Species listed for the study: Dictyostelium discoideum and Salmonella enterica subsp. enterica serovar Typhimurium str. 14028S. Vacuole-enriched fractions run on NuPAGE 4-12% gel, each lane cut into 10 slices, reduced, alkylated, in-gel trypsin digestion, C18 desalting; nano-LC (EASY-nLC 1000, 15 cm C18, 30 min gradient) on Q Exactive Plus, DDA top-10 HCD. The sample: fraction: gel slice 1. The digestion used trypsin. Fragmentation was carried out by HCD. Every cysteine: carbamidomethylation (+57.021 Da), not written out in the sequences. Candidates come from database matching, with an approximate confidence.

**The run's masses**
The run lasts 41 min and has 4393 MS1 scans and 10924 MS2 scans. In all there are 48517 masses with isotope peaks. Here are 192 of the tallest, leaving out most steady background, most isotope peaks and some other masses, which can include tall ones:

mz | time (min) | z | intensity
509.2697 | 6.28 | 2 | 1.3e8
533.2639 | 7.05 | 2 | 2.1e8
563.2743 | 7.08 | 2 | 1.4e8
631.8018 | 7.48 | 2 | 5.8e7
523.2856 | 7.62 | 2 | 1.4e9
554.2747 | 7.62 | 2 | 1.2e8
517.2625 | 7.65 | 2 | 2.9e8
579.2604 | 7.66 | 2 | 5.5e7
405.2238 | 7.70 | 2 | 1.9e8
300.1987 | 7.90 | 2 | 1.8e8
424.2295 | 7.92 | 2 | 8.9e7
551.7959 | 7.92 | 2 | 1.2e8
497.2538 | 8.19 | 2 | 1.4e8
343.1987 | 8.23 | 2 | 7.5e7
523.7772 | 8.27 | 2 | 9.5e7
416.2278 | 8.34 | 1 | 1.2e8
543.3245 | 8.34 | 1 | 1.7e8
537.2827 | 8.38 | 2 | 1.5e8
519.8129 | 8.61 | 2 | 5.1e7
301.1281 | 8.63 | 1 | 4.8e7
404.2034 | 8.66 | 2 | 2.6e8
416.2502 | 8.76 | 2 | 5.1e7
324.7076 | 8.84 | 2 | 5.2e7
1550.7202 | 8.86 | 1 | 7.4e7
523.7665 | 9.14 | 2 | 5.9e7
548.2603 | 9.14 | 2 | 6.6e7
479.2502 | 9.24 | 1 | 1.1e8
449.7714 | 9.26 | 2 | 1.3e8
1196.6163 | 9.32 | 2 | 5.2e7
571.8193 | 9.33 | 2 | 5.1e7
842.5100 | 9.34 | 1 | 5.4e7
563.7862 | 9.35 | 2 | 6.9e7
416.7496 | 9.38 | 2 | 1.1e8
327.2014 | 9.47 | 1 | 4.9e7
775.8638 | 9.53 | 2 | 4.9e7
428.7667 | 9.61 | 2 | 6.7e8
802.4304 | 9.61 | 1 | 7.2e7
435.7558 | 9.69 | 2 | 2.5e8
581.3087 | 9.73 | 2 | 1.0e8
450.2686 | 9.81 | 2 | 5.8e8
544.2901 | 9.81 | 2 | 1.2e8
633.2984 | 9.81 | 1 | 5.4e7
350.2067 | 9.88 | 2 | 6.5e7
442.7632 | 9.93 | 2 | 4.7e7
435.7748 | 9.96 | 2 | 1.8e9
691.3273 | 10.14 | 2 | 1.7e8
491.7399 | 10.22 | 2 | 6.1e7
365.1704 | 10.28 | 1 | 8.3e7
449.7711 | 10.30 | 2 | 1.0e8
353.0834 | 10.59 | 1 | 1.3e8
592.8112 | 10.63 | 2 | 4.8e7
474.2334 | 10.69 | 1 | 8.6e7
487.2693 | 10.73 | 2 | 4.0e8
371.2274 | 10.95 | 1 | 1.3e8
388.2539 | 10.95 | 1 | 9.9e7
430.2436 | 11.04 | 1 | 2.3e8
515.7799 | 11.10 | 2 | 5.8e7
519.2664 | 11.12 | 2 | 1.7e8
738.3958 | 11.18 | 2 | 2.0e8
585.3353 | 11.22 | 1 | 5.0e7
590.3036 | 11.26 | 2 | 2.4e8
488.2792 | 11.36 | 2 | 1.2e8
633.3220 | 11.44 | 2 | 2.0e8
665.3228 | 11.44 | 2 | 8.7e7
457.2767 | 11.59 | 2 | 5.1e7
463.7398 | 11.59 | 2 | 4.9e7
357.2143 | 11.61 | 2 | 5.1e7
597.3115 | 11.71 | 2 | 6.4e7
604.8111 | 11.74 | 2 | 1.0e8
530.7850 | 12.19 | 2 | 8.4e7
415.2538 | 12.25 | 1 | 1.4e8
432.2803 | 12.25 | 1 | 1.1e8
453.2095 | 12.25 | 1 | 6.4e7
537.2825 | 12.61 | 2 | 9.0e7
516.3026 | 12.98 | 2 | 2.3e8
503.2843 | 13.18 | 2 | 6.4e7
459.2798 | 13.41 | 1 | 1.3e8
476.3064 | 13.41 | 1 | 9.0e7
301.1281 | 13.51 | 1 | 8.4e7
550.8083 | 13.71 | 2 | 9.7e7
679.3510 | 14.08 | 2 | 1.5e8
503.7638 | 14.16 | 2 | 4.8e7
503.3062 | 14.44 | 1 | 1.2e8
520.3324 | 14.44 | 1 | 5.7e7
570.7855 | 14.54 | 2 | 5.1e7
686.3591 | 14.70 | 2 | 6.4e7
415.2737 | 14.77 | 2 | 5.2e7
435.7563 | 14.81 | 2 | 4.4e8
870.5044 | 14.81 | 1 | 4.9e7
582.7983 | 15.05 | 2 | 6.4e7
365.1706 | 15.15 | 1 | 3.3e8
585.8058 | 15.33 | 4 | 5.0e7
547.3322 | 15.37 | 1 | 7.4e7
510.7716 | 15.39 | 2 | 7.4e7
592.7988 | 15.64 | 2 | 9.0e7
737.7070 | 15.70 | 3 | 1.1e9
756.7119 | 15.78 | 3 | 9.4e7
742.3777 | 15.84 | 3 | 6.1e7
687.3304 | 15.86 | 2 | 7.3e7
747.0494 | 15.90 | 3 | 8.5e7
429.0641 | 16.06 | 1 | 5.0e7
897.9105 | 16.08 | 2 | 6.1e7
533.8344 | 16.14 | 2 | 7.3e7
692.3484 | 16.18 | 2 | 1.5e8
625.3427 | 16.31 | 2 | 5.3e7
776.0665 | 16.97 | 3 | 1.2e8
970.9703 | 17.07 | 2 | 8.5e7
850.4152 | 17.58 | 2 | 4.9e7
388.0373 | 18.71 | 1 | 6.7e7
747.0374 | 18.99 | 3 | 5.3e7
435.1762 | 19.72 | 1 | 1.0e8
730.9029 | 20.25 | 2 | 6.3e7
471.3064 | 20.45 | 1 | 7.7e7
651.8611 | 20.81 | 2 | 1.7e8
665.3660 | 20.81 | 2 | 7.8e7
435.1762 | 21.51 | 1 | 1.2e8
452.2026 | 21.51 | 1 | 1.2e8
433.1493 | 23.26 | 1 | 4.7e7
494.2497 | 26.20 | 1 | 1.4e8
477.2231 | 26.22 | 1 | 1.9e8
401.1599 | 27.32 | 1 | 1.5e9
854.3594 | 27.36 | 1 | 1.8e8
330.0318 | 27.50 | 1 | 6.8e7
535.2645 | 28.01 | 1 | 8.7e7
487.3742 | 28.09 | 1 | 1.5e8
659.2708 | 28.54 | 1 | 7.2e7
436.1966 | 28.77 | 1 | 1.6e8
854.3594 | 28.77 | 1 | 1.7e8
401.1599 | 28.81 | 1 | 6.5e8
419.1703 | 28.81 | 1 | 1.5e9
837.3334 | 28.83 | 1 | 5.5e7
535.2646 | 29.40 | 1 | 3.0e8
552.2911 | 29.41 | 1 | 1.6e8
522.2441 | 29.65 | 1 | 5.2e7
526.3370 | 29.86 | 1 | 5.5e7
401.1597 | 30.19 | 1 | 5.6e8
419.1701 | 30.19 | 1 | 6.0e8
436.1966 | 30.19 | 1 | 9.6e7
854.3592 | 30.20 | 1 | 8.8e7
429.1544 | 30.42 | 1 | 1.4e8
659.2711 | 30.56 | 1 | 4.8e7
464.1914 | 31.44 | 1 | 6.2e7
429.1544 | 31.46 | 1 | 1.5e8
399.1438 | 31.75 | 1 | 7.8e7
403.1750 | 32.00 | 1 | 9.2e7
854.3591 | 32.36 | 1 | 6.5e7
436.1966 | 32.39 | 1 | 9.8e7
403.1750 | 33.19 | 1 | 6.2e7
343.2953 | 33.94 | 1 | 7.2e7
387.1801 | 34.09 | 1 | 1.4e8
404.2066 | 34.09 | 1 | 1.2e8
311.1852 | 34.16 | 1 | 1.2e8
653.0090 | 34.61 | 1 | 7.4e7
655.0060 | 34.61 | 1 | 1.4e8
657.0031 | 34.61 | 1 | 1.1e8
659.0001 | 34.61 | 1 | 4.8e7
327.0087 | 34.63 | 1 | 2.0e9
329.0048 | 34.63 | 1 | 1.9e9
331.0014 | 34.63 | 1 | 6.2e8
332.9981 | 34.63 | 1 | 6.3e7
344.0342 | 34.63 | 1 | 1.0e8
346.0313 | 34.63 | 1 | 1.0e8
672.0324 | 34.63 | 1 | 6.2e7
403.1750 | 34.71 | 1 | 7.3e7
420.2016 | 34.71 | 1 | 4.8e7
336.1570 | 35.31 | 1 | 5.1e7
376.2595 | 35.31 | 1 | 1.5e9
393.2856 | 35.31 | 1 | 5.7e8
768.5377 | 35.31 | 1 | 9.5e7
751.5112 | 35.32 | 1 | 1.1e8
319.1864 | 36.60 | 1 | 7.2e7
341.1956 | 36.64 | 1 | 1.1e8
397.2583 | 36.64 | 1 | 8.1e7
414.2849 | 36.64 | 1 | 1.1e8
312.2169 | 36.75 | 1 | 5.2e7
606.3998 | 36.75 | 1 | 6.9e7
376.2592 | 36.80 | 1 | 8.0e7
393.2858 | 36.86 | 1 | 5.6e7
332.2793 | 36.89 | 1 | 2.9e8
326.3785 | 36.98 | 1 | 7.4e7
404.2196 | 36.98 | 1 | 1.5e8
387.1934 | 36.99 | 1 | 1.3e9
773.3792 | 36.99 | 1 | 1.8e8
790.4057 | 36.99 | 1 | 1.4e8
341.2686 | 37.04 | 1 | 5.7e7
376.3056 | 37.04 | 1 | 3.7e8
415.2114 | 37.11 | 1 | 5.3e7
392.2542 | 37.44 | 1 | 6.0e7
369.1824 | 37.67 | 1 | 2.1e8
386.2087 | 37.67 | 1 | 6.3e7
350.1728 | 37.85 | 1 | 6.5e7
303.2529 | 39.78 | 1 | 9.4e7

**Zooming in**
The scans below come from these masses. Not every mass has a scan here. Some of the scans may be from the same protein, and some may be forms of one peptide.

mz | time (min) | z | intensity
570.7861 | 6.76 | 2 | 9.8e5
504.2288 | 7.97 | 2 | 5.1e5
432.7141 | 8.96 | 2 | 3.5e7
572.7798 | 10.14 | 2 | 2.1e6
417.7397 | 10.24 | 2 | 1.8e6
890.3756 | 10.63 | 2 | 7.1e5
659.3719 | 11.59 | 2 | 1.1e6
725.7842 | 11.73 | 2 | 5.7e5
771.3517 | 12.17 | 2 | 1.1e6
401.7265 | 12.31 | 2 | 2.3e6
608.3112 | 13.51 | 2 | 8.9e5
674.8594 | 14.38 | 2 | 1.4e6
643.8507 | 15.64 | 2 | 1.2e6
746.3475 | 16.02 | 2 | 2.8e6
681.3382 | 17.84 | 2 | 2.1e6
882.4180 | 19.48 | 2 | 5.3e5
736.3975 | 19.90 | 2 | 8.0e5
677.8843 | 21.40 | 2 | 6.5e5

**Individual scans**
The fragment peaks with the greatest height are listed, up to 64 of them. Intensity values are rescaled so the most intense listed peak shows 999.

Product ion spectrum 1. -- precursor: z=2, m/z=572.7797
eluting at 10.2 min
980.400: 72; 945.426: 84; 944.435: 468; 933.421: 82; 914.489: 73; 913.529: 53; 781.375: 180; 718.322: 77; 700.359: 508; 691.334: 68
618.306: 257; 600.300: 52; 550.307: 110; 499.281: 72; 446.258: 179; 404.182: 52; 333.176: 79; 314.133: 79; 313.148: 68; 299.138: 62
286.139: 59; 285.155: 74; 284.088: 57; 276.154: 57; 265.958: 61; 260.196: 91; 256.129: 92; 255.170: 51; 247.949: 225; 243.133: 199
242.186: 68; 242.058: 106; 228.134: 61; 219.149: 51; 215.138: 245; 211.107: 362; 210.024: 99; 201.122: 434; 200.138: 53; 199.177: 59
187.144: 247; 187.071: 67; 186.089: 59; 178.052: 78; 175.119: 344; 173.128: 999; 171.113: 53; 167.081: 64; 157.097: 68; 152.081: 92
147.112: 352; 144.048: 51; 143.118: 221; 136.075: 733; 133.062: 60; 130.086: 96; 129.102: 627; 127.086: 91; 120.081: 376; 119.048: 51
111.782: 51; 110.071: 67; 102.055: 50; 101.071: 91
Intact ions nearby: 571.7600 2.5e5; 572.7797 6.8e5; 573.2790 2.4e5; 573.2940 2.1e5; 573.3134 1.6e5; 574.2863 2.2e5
Matched peaks: 102.055 -> immonium E; 129.102 -> y1-H2O+; 130.086 -> y1-NH3+; 136.075 -> immonium Y; 147.112 -> y1+; 173.128 -> a2+; 201.122 -> b2+; 276.154 -> y2+; 286.139 -> internal-GDI; 333.176 -> y3+; 446.258 -> y4+; 600.300 -> y6-H2O+; 618.306 -> y6+; 781.375 -> y7+; 944.435 -> y8+
Rank 1: TVYYGDIGEK - confident
From: ABC transporter G family member 10 (abcG10, Q54CG0)

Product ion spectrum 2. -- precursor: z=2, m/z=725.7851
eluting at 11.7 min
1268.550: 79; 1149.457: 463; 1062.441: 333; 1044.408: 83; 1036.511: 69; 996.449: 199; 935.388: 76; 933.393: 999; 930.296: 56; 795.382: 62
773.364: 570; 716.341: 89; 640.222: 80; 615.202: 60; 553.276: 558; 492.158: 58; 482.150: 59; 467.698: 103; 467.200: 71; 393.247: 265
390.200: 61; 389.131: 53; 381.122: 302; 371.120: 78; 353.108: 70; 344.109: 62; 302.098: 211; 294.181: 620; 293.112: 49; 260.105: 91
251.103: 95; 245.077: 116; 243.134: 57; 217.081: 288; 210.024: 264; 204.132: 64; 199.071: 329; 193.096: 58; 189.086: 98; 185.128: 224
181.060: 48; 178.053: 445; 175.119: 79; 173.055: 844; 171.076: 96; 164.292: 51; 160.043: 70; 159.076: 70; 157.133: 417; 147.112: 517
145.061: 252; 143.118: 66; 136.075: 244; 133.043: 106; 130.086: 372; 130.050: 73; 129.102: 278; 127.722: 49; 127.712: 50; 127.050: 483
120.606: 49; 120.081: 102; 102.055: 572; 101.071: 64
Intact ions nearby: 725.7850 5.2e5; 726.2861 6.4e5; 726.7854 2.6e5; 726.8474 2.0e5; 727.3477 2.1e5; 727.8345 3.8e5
Matched peaks: 102.055 -> immonium E; 120.081 -> immonium F; 129.102 -> y1-H2O+; 130.086 -> y1-NH3+; 133.043 -> immonium C(cam); 136.075 -> immonium Y; 145.061 -> a2+; 147.112 -> y1+; 173.055 -> b2+; 189.086 -> internal-ES-CO; 199.071 -> internal-ES-H2O; 217.081 -> internal-ES; 245.077 -> internal-DE; 260.105 -> internal-CV; 294.181 -> y2+; 302.098 -> b3+; 371.120 -> b4-H2O+; 381.122 -> internal-CGY; 389.131 -> b4+; 393.247 -> y3+; 467.200 -> y7++; 553.276 -> y4+; 716.341 -> y5+; 773.364 -> y6+; 933.393 -> y7+; 1062.441 -> y8+; 1149.457 -> y9+
Rank 1: GDESECGYCVFK - confident
From: ABC transporter G family member 10 (abcG10, Q54CG0)

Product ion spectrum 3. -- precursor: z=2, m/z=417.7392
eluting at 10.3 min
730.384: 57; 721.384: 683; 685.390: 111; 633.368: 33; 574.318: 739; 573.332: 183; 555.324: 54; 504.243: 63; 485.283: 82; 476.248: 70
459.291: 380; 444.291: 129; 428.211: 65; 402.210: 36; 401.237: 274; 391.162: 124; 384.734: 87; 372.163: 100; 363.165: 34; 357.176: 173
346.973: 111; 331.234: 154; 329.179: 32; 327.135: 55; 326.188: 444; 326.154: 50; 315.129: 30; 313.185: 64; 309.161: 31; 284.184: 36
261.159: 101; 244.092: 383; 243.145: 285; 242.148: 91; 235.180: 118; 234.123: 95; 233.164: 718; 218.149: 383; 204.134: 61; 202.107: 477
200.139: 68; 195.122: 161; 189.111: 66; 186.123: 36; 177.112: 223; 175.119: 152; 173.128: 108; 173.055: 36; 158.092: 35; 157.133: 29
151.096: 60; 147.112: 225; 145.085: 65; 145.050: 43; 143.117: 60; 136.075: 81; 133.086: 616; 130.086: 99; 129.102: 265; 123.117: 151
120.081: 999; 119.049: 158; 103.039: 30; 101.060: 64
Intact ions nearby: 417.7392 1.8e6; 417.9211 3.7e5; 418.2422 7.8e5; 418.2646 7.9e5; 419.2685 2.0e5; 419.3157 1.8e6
Matched peaks: 120.081 -> immonium F; 129.102 -> y1-H2O+; 130.086 -> y1-NH3+; 147.112 -> y1+; 173.055 -> internal-DG; 200.139 -> y2-H2O+; 218.149 -> y2+; 233.164 -> a2+; 242.148 -> internal-GAL; 243.145 -> b2-H2O+; 244.092 -> internal-DGA; 261.159 -> b2+; 313.185 -> internal-GALA; 331.234 -> y3+; 357.176 -> internal-DGAL; 391.162 -> internal-FDGA; 459.291 -> y5+; 476.248 -> a5+; 504.243 -> b5+; 574.318 -> y6+; 721.384 -> y7+
Rank 1: IFDGALAK - probable
From: Zipper-like domain-containing protein (zipA, Q54L07)

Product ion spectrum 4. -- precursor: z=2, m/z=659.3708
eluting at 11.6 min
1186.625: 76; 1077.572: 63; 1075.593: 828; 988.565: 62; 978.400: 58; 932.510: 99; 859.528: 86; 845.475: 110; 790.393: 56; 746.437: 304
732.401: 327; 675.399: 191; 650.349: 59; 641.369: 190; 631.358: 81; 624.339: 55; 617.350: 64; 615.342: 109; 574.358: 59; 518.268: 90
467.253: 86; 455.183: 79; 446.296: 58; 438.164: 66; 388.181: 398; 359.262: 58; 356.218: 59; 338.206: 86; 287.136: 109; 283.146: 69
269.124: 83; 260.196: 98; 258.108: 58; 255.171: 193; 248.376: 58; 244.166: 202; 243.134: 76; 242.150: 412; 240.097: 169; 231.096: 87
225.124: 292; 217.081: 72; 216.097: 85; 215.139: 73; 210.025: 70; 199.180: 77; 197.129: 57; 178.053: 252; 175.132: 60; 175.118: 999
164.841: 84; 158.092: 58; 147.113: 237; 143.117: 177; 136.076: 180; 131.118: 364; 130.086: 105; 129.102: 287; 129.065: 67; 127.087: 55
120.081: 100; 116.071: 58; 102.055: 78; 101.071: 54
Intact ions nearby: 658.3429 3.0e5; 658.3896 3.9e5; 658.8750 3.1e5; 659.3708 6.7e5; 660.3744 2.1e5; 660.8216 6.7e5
Matched peaks: 101.071 -> immonium Q; 102.055 -> immonium E; 129.102 -> y1-H2O+; 130.086 -> y1-NH3+; 147.113 -> y1+; 225.124 -> b2-NH3+; 242.150 -> b2+; 260.196 -> y2+; 338.206 -> y6++; 359.262 -> y3+; 388.181 -> internal-ATQS; 446.296 -> y4+; 574.358 -> y5+; 624.339 -> b6-H2O+; 650.349 -> p-NH3++; 675.399 -> y6+; 746.437 -> y7+; 859.528 -> y8+; 988.565 -> y9+; 1075.593 -> y10+; 1186.625 -> y11-NH3+
Rank 1: IQSELATQSVLK isolated at M+1 - probable
From: Chromo domain-containing protein (DDB_G0293012, Q54CF8)

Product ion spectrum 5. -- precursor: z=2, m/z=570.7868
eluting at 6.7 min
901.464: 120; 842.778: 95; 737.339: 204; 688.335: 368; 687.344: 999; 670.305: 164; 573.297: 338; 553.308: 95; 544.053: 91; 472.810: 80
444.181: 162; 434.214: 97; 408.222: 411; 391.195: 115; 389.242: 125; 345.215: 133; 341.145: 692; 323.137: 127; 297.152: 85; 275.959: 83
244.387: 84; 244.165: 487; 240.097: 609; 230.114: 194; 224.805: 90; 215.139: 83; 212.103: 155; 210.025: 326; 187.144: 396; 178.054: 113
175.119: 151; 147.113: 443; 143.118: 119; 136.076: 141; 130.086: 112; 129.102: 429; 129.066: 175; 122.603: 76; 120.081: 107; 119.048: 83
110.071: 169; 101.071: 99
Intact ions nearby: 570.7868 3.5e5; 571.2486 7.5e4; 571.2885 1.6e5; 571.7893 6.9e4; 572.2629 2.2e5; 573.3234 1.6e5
Matched peaks: 101.071 -> immonium Q; 129.102 -> y1-H2O+; 130.086 -> y1-NH3+; 147.113 -> y1+; 187.144 -> internal-TI-CO; 212.103 -> a2+; 215.139 -> internal-TI; 230.114 -> internal-QT; 240.097 -> b2+; 244.165 -> y2+; 323.137 -> b3-H2O+; 341.145 -> b3+; 345.215 -> y3+; 444.181 -> internal-NNNT; 573.297 -> y5+; 687.344 -> y6+; 901.464 -> y8+
Rank 1: (pyro)-QQTINNNTPK - confident
From: Zipper-like domain-containing protein (zipA, Q54L07)

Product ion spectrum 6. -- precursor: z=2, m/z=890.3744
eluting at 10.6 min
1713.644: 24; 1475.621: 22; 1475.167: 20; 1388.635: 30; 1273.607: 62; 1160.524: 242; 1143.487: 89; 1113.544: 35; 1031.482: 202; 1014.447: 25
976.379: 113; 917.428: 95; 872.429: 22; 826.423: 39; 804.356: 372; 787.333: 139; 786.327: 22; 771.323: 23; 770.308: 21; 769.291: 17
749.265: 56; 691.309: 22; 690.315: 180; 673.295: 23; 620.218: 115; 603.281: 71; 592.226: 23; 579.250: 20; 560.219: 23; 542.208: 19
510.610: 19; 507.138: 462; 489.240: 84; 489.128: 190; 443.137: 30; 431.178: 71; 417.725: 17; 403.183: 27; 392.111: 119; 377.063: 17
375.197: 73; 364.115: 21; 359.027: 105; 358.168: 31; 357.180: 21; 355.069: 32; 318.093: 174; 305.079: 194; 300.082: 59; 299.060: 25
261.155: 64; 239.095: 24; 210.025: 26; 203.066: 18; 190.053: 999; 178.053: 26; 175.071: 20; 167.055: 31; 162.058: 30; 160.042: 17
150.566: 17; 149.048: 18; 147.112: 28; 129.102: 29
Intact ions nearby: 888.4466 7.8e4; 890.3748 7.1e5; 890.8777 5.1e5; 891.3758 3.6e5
Matched peaks: 129.102 -> y1-H2O+; 147.112 -> y1+; 162.058 -> a1+; 175.071 -> internal-DS-CO; 190.053 -> b1+; 203.066 -> internal-DS; 261.155 -> y2+; 300.082 -> internal-DSD-H2O; 305.079 -> b2+; 318.093 -> internal-DSD; 358.168 -> y3-NH3+; 364.115 -> a3+; 375.197 -> y3+; 392.111 -> b3+; 431.178 -> internal-DSDI; 443.137 -> b4-CH4SO+; 489.128 -> b4-H2O+; 489.240 -> y4+; 507.138 -> b4+; 592.226 -> a5+; 603.281 -> y5+; 620.218 -> b5+; 690.315 -> y6+; 749.265 -> b6+; 787.333 -> y7-NH3+; 804.356 -> y7+; 1014.447 -> y9-NH3+; 1031.482 -> y9+; 1160.524 -> y10+; 1273.607 -> y11+; 1388.635 -> y12+
Rank 1: (ac)-M(ox)DSDIENINSNNNNK - confident
From: Major facilitator superfamily (MFS) profile domain-containing protein (DDB_G0288435, Q54IX9)

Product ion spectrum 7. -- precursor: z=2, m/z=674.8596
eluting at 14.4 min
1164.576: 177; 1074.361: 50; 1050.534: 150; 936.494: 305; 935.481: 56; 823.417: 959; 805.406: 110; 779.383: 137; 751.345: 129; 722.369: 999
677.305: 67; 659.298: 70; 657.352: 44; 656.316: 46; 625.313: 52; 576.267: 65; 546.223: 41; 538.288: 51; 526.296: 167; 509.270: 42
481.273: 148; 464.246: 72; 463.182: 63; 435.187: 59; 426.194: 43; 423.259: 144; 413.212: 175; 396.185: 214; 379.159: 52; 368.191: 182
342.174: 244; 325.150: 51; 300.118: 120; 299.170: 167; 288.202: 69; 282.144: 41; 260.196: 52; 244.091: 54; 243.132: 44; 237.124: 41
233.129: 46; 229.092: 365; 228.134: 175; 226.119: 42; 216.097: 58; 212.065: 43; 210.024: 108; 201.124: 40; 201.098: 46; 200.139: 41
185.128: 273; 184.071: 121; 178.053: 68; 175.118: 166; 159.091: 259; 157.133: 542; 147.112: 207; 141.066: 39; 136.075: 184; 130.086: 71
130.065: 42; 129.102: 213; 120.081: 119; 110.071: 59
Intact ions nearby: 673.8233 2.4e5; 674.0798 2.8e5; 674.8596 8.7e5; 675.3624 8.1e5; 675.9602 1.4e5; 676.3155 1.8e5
Matched peaks: 129.102 -> y1-H2O+; 130.086 -> y1-NH3+; 136.075 -> immonium Y; 147.112 -> y1+; 157.133 -> a2+; 185.128 -> b2+; 200.139 -> internal-LN-CO; 201.098 -> internal-NN-CO; 228.134 -> internal-LN; 229.092 -> internal-NN; 260.196 -> y2+; 282.144 -> b3-NH3+; 299.170 -> b3+; 300.118 -> internal-PSD; 342.174 -> internal-LNN; 396.185 -> b4-NH3+; 413.212 -> b4+; 423.259 -> y3+; 463.182 -> internal-PSDY; 509.270 -> b5-NH3+; 526.296 -> b5+; 538.288 -> y4+; 576.267 -> internal-PSDYL; 625.313 -> y5+; 722.369 -> y6+; 805.406 -> y7-H2O+; 823.417 -> y7+; 936.494 -> y8+; 1050.534 -> y9+; 1164.576 -> y10+
Rank 1: ALNNITPSDYLK - confident
From: G-protein-coupled receptor family protein (rpkA, Q86D86)

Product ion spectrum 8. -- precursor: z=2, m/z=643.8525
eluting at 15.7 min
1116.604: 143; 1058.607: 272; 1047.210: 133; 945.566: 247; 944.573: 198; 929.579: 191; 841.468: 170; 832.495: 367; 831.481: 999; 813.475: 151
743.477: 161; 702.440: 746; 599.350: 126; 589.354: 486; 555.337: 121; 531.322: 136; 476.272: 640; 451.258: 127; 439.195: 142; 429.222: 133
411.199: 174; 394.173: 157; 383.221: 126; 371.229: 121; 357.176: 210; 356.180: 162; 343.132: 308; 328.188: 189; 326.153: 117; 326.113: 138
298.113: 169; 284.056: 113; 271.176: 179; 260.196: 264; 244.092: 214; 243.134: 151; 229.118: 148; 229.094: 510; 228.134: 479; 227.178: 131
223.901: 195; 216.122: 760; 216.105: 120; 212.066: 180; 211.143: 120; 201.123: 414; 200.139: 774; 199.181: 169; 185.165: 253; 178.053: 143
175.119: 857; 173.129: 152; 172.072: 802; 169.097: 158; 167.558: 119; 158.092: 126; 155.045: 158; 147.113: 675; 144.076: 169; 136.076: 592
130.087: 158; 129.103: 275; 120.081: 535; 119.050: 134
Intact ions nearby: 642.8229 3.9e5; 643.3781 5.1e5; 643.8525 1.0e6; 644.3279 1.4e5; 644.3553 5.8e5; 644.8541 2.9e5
Matched peaks: 129.103 -> y1-H2O+; 130.087 -> y1-NH3+; 144.076 -> a2+; 147.113 -> y1+; 155.045 -> b2-NH3+; 172.072 -> b2+; 173.129 -> internal-LS-CO; 200.139 -> internal-NI-CO; 201.123 -> internal-LS; 212.066 -> b3-NH3+; 228.134 -> internal-NI; 229.094 -> b3+; 243.134 -> internal-IE; 260.196 -> y2+; 326.113 -> b4-NH3+; 343.132 -> b4+; 357.176 -> internal-NIE; 371.229 -> y3-H2O+; 439.195 -> b5-NH3+; 476.272 -> y4+; 589.354 -> y5+; 702.440 -> y6+; 813.475 -> y7-H2O+; 831.481 -> y7+; 944.573 -> y8+; 1058.607 -> y9+
Rank 1: NGGNIEILSELK - confident
From: NADH-ubiquinone oxidoreductase chain 2 (nad2, O21048)

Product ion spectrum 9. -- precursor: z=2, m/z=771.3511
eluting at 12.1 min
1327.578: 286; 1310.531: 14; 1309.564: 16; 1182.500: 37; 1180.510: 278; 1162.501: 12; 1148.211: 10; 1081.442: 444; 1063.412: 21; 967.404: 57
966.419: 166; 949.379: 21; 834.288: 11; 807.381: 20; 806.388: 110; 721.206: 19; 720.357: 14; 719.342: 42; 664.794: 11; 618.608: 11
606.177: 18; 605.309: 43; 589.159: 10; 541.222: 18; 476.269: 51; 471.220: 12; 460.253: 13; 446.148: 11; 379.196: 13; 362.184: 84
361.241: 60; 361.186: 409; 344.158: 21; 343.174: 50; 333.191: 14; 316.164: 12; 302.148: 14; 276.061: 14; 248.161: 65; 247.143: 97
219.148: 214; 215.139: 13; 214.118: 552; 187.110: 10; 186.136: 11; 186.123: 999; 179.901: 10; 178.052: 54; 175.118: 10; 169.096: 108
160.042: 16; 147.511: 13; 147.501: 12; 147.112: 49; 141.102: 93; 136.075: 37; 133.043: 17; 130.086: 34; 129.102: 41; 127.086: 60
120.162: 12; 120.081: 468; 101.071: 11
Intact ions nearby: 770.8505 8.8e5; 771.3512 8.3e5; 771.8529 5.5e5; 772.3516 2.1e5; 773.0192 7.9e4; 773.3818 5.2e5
Matched peaks: 120.081 -> immonium F; 129.102 -> y1-H2O+; 130.086 -> y1-NH3+; 133.043 -> immonium C(cam); 147.112 -> y1+; 186.123 -> a2+; 214.118 -> b2+; 215.139 -> internal-LT; 219.148 -> internal-VF-CO; 247.143 -> internal-VF; 248.161 -> y2+; 276.061 -> internal-DC; 333.191 -> a3+; 343.174 -> b3-H2O+; 344.158 -> b3-NH3+; 361.186 -> b3+; 361.241 -> y3+; 446.148 -> internal-SNED; 460.253 -> b4+; 476.269 -> y4+; 541.222 -> y9++; 605.309 -> y5+; 806.388 -> y7+; 949.379 -> y8-NH3+; 966.419 -> y8+; 1081.442 -> y9+; 1162.501 -> y10-H2O+; 1180.510 -> y10+; 1309.564 -> y11-H2O+; 1327.578 -> y11+
Rank 1: NVFVDCSNEDLTK isolated at M+1 - confident
From: ABC transporter G family member 10 (abcG10, Q54CG0)

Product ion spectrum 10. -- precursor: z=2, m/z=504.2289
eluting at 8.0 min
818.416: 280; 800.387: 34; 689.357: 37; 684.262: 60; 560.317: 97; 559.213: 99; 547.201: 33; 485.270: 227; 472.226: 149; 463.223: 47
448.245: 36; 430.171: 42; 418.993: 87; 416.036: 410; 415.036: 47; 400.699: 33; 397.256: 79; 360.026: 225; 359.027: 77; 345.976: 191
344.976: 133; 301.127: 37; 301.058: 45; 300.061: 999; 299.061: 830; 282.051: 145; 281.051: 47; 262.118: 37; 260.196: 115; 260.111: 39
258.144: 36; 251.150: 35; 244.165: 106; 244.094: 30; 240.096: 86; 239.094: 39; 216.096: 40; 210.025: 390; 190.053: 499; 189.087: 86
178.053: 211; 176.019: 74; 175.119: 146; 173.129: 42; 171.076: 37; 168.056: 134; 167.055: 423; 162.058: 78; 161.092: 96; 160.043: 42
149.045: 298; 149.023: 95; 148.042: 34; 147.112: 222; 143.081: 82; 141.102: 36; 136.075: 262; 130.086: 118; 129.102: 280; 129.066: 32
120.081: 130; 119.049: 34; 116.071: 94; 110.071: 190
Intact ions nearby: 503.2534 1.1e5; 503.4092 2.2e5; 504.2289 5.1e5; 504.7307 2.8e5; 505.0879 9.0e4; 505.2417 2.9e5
Matched peaks: 110.071 -> immonium H; 129.102 -> y1-H2O+; 130.086 -> y1-NH3+; 136.075 -> immonium Y; 147.112 -> y1+; 162.058 -> a1+; 190.053 -> b1+; 260.196 -> y2+; 397.256 -> y3+; 400.699 -> y6-H2O++; 430.171 -> internal-EYH; 472.226 -> p-CH4SO++; 547.201 -> b4-CH4SO+; 559.213 -> internal-EEYH; 560.317 -> y4+; 684.262 -> b5-CH4SO+; 689.357 -> y5+; 800.387 -> y6-H2O+; 818.416 -> y6+
Rank 1: (ac)-M(ox)EEYHLK - probable
From: Ras-related protein RabQ (rabQ, Q55ET3)

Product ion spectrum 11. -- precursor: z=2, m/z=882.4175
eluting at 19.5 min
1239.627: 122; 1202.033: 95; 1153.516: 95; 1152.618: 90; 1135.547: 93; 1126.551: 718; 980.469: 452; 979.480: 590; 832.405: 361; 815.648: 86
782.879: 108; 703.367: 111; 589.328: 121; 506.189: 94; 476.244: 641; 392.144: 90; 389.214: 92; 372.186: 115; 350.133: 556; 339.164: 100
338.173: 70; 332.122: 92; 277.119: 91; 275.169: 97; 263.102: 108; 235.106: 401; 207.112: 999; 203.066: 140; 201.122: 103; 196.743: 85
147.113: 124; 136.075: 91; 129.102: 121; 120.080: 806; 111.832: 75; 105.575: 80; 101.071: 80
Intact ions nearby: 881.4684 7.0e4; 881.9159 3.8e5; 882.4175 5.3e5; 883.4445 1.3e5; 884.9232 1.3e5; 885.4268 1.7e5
Matched peaks: 101.071 -> immonium Q; 120.080 -> immonium F; 129.102 -> y1-H2O+; 147.113 -> y1+; 201.122 -> internal-SL; 203.066 -> internal-DS; 207.112 -> a2+; 235.106 -> b2+; 263.102 -> internal-FD; 275.169 -> y2+; 277.119 -> internal-FE; 332.122 -> b3-H2O+; 350.133 -> b3+; 372.186 -> y3-NH3+; 389.214 -> y3+; 476.244 -> y4+; 506.189 -> b5-H2O+; 589.328 -> y5+; 703.367 -> y6+; 832.405 -> y7+; 979.480 -> y8+; 1126.551 -> y9+; 1239.627 -> y10+
Rank 1: SFDSSLFFENLSNQK isolated at M+1 - confident
From: G-protein-coupled receptor family protein (rpkA, Q86D86)

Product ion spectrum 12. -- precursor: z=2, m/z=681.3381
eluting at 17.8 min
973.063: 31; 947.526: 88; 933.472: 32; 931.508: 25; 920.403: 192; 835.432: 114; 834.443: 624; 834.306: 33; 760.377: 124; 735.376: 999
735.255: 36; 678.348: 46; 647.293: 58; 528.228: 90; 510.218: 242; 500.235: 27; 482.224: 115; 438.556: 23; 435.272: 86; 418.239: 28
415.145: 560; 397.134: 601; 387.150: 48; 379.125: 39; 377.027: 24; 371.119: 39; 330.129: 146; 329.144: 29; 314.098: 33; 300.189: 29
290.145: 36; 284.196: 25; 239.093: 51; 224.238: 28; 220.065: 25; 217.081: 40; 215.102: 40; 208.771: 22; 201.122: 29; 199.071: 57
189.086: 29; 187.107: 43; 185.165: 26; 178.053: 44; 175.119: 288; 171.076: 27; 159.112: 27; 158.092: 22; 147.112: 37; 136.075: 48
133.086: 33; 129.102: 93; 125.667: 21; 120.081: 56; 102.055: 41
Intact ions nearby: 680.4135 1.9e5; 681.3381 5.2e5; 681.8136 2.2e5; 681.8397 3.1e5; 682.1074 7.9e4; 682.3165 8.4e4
Matched peaks: 102.055 -> immonium E; 120.081 -> immonium F; 158.092 -> y1-NH3+; 171.076 -> a2+; 175.119 -> y1+; 189.086 -> internal-DT-CO; 199.071 -> b2+; 217.081 -> internal-DT; 314.098 -> b3+; 387.150 -> a4+; 397.134 -> b4-H2O+; 415.145 -> b4+; 418.239 -> y3-NH3+; 435.272 -> y3+; 500.235 -> a5+; 510.218 -> b5-H2O+; 528.228 -> b5+; 678.348 -> y5+; 735.376 -> y6+; 834.443 -> y7+; 947.526 -> y8+
Rank 1: (pyro)-QSDTLVGNEFIR - confident
From: ABC transporter G family member 10 (abcG10, Q54CG0)

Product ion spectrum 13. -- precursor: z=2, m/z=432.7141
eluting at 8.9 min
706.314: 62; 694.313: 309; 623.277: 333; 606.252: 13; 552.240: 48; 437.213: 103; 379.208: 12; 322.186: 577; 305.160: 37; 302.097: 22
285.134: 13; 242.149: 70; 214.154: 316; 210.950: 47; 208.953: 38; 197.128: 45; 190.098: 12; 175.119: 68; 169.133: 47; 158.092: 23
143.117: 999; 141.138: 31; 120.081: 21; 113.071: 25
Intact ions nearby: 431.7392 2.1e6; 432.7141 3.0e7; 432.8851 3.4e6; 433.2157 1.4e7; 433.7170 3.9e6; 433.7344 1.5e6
Matched peaks: 120.081 -> immonium F; 158.092 -> y1-NH3+; 175.119 -> y1+; 214.154 -> a2+; 242.149 -> b2+; 302.097 -> internal-GDE; 305.160 -> y2-NH3+; 322.186 -> y2+; 606.252 -> y5-NH3+; 623.277 -> y5+
Rank 1: LQGDEFR - unlikely
From: Tape measure protein N-terminal domain-containing protein (DPC26_19750, A0A3Y9JA73, Salmonella enterica), if the peptide is right

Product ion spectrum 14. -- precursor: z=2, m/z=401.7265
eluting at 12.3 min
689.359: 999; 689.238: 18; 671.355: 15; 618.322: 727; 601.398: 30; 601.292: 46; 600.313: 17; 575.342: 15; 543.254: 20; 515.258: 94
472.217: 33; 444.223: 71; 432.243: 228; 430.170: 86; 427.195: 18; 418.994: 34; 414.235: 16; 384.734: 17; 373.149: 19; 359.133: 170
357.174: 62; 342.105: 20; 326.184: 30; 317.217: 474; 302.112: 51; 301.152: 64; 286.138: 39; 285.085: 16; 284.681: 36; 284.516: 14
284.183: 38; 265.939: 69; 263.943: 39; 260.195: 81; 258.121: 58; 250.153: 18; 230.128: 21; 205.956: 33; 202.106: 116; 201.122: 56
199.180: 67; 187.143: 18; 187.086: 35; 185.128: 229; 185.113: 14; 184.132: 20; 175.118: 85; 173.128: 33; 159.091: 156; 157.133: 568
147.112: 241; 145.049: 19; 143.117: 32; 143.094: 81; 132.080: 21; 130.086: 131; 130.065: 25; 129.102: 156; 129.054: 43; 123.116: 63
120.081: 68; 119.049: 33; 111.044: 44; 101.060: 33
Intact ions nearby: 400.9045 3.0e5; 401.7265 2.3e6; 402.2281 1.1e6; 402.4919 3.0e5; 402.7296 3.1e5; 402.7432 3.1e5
Matched peaks: 129.102 -> y1-H2O+; 130.086 -> y1-NH3+; 147.112 -> y1+; 157.133 -> a2+; 159.091 -> immonium W; 185.128 -> b2+; 230.128 -> internal-AW-CO; 258.121 -> internal-AW; 260.195 -> y2+; 286.138 -> internal-DGL; 301.152 -> y5-NH3++; 302.112 -> internal-WD; 317.217 -> y3+; 359.133 -> internal-WDG; 373.149 -> internal-AWD; 414.235 -> y4-H2O+; 430.170 -> internal-AWDG; 432.243 -> y4+; 472.217 -> internal-WDGL; 515.258 -> a5+; 543.254 -> b5+; 600.313 -> y5-H2O+; 601.292 -> y5-NH3+; 618.322 -> y5+; 689.359 -> y6+
Rank 1: IAWDGLK - confident
From: Major facilitator superfamily (MFS) profile domain-containing protein (DDB_G0288435, Q54IX9)

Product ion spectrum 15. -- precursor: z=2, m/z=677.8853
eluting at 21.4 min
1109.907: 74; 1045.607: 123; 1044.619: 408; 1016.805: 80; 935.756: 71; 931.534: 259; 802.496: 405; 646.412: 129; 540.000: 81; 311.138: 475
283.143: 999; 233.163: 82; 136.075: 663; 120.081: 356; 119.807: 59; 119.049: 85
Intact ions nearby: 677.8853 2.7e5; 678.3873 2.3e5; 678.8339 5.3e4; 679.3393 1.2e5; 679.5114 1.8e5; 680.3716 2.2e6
Matched peaks: 120.081 -> immonium F; 136.075 -> immonium Y; 283.143 -> a2+; 311.138 -> b2+; 646.412 -> y6+; 802.496 -> y8+; 931.534 -> y9+; 1044.619 -> y10+
Rank 1: YFLEGVVTSVLK - probable
From: ABC transporter G family member 10 (abcG10, Q54CG0)

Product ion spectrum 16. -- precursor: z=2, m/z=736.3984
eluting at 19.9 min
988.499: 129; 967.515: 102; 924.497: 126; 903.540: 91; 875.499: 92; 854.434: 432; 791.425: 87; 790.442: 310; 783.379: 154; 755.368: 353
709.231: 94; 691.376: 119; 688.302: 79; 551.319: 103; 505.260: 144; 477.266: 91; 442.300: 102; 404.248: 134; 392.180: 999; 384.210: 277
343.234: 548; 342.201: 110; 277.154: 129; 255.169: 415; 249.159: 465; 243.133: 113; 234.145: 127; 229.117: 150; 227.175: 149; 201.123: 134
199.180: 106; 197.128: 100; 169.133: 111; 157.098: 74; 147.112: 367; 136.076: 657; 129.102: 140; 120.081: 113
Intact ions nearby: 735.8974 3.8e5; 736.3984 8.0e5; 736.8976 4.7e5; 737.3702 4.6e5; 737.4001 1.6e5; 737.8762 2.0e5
Matched peaks: 120.081 -> immonium F; 129.102 -> y1-H2O+; 136.076 -> immonium Y; 147.112 -> y1+; 157.098 -> internal-VG; 199.180 -> internal-LL-CO; 201.123 -> internal-IS; 227.175 -> internal-LL; 229.117 -> internal-DL; 234.145 -> y2+; 249.159 -> a2+; 277.154 -> b2+; 342.201 -> internal-DLL; 392.180 -> b3+; 404.248 -> y4+; 477.266 -> a4+; 505.260 -> b4+; 551.319 -> y5+; 691.376 -> y7-CH4SO+; 755.368 -> y7+; 790.442 -> y8-CH4SO+; 854.434 -> y8+; 967.515 -> y9+
Rank 1: IYDLLVGM(ox)FGISK - confident
From: ABC transporter G family member 10 (abcG10, Q54CG0)

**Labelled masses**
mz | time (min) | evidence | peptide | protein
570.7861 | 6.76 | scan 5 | (pyro)-QQTINNNTPK | zipA
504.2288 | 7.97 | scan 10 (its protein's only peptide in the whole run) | (ac)-M(ox)EEYHLK | rabQ (rests on one peptide)
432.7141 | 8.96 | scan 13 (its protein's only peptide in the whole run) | LQGDEFR (only a guess) | Tape measure protein N-terminal domain-containing protein (A0A3Y9JA73), if the peptide is right (rests on one peptide)
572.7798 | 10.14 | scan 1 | TVYYGDIGEK | abcG10
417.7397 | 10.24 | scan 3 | IFDGALAK | zipA
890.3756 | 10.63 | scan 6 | (ac)-M(ox)DSDIENINSNNNNK | Major facilitator superfamily (MFS) profile domain-containing protein (Q54IX9)
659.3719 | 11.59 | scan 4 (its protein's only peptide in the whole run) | IQSELATQSVLK isolated at M+1 | Chromo domain-containing protein (Q54CF8) (rests on one peptide)
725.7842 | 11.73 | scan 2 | GDESECGYCVFK | abcG10
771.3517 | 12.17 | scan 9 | NVFVDCSNEDLTK isolated at M+1 | abcG10
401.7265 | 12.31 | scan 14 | IAWDGLK | Major facilitator superfamily (MFS) profile domain-containing protein (Q54IX9)
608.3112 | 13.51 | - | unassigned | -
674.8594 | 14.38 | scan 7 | ALNNITPSDYLK | rpkA
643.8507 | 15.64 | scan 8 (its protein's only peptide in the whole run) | NGGNIEILSELK | nad2 (rests on one peptide)
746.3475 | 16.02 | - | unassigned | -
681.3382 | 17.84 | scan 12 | (pyro)-QSDTLVGNEFIR | abcG10
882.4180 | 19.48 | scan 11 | SFDSSLFFENLSNQK isolated at M+1 | rpkA
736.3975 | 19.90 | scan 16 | IYDLLVGM(ox)FGISK | abcG10
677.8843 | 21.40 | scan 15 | YFLEGVVTSVLK | abcG10

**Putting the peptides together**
- Scans 1, 2, 9, 12, 15 and 16: 6 peptides of ABC transporter G family member 10 (abcG10, Q54CG0). These scans cover residues 265-289, 1060-1069, 1359-1383 and 1409-1420 of its 1466 residues.
- Scans 3 and 5: 2 peptides of Zipper-like domain-containing protein (zipA, Q54L07). These scans cover residues 29-46 of its 1024 residues.
- Scans 6 and 14: 2 peptides of Major facilitator superfamily (MFS) profile domain-containing protein (DDB_G0288435, Q54IX9). These scans cover residues 1-15 and 273-279 of its 517 residues.
- Scans 7 and 11: 2 peptides of G-protein-coupled receptor family protein (rpkA, Q86D86). These scans cover residues 465-491 of its 828 residues.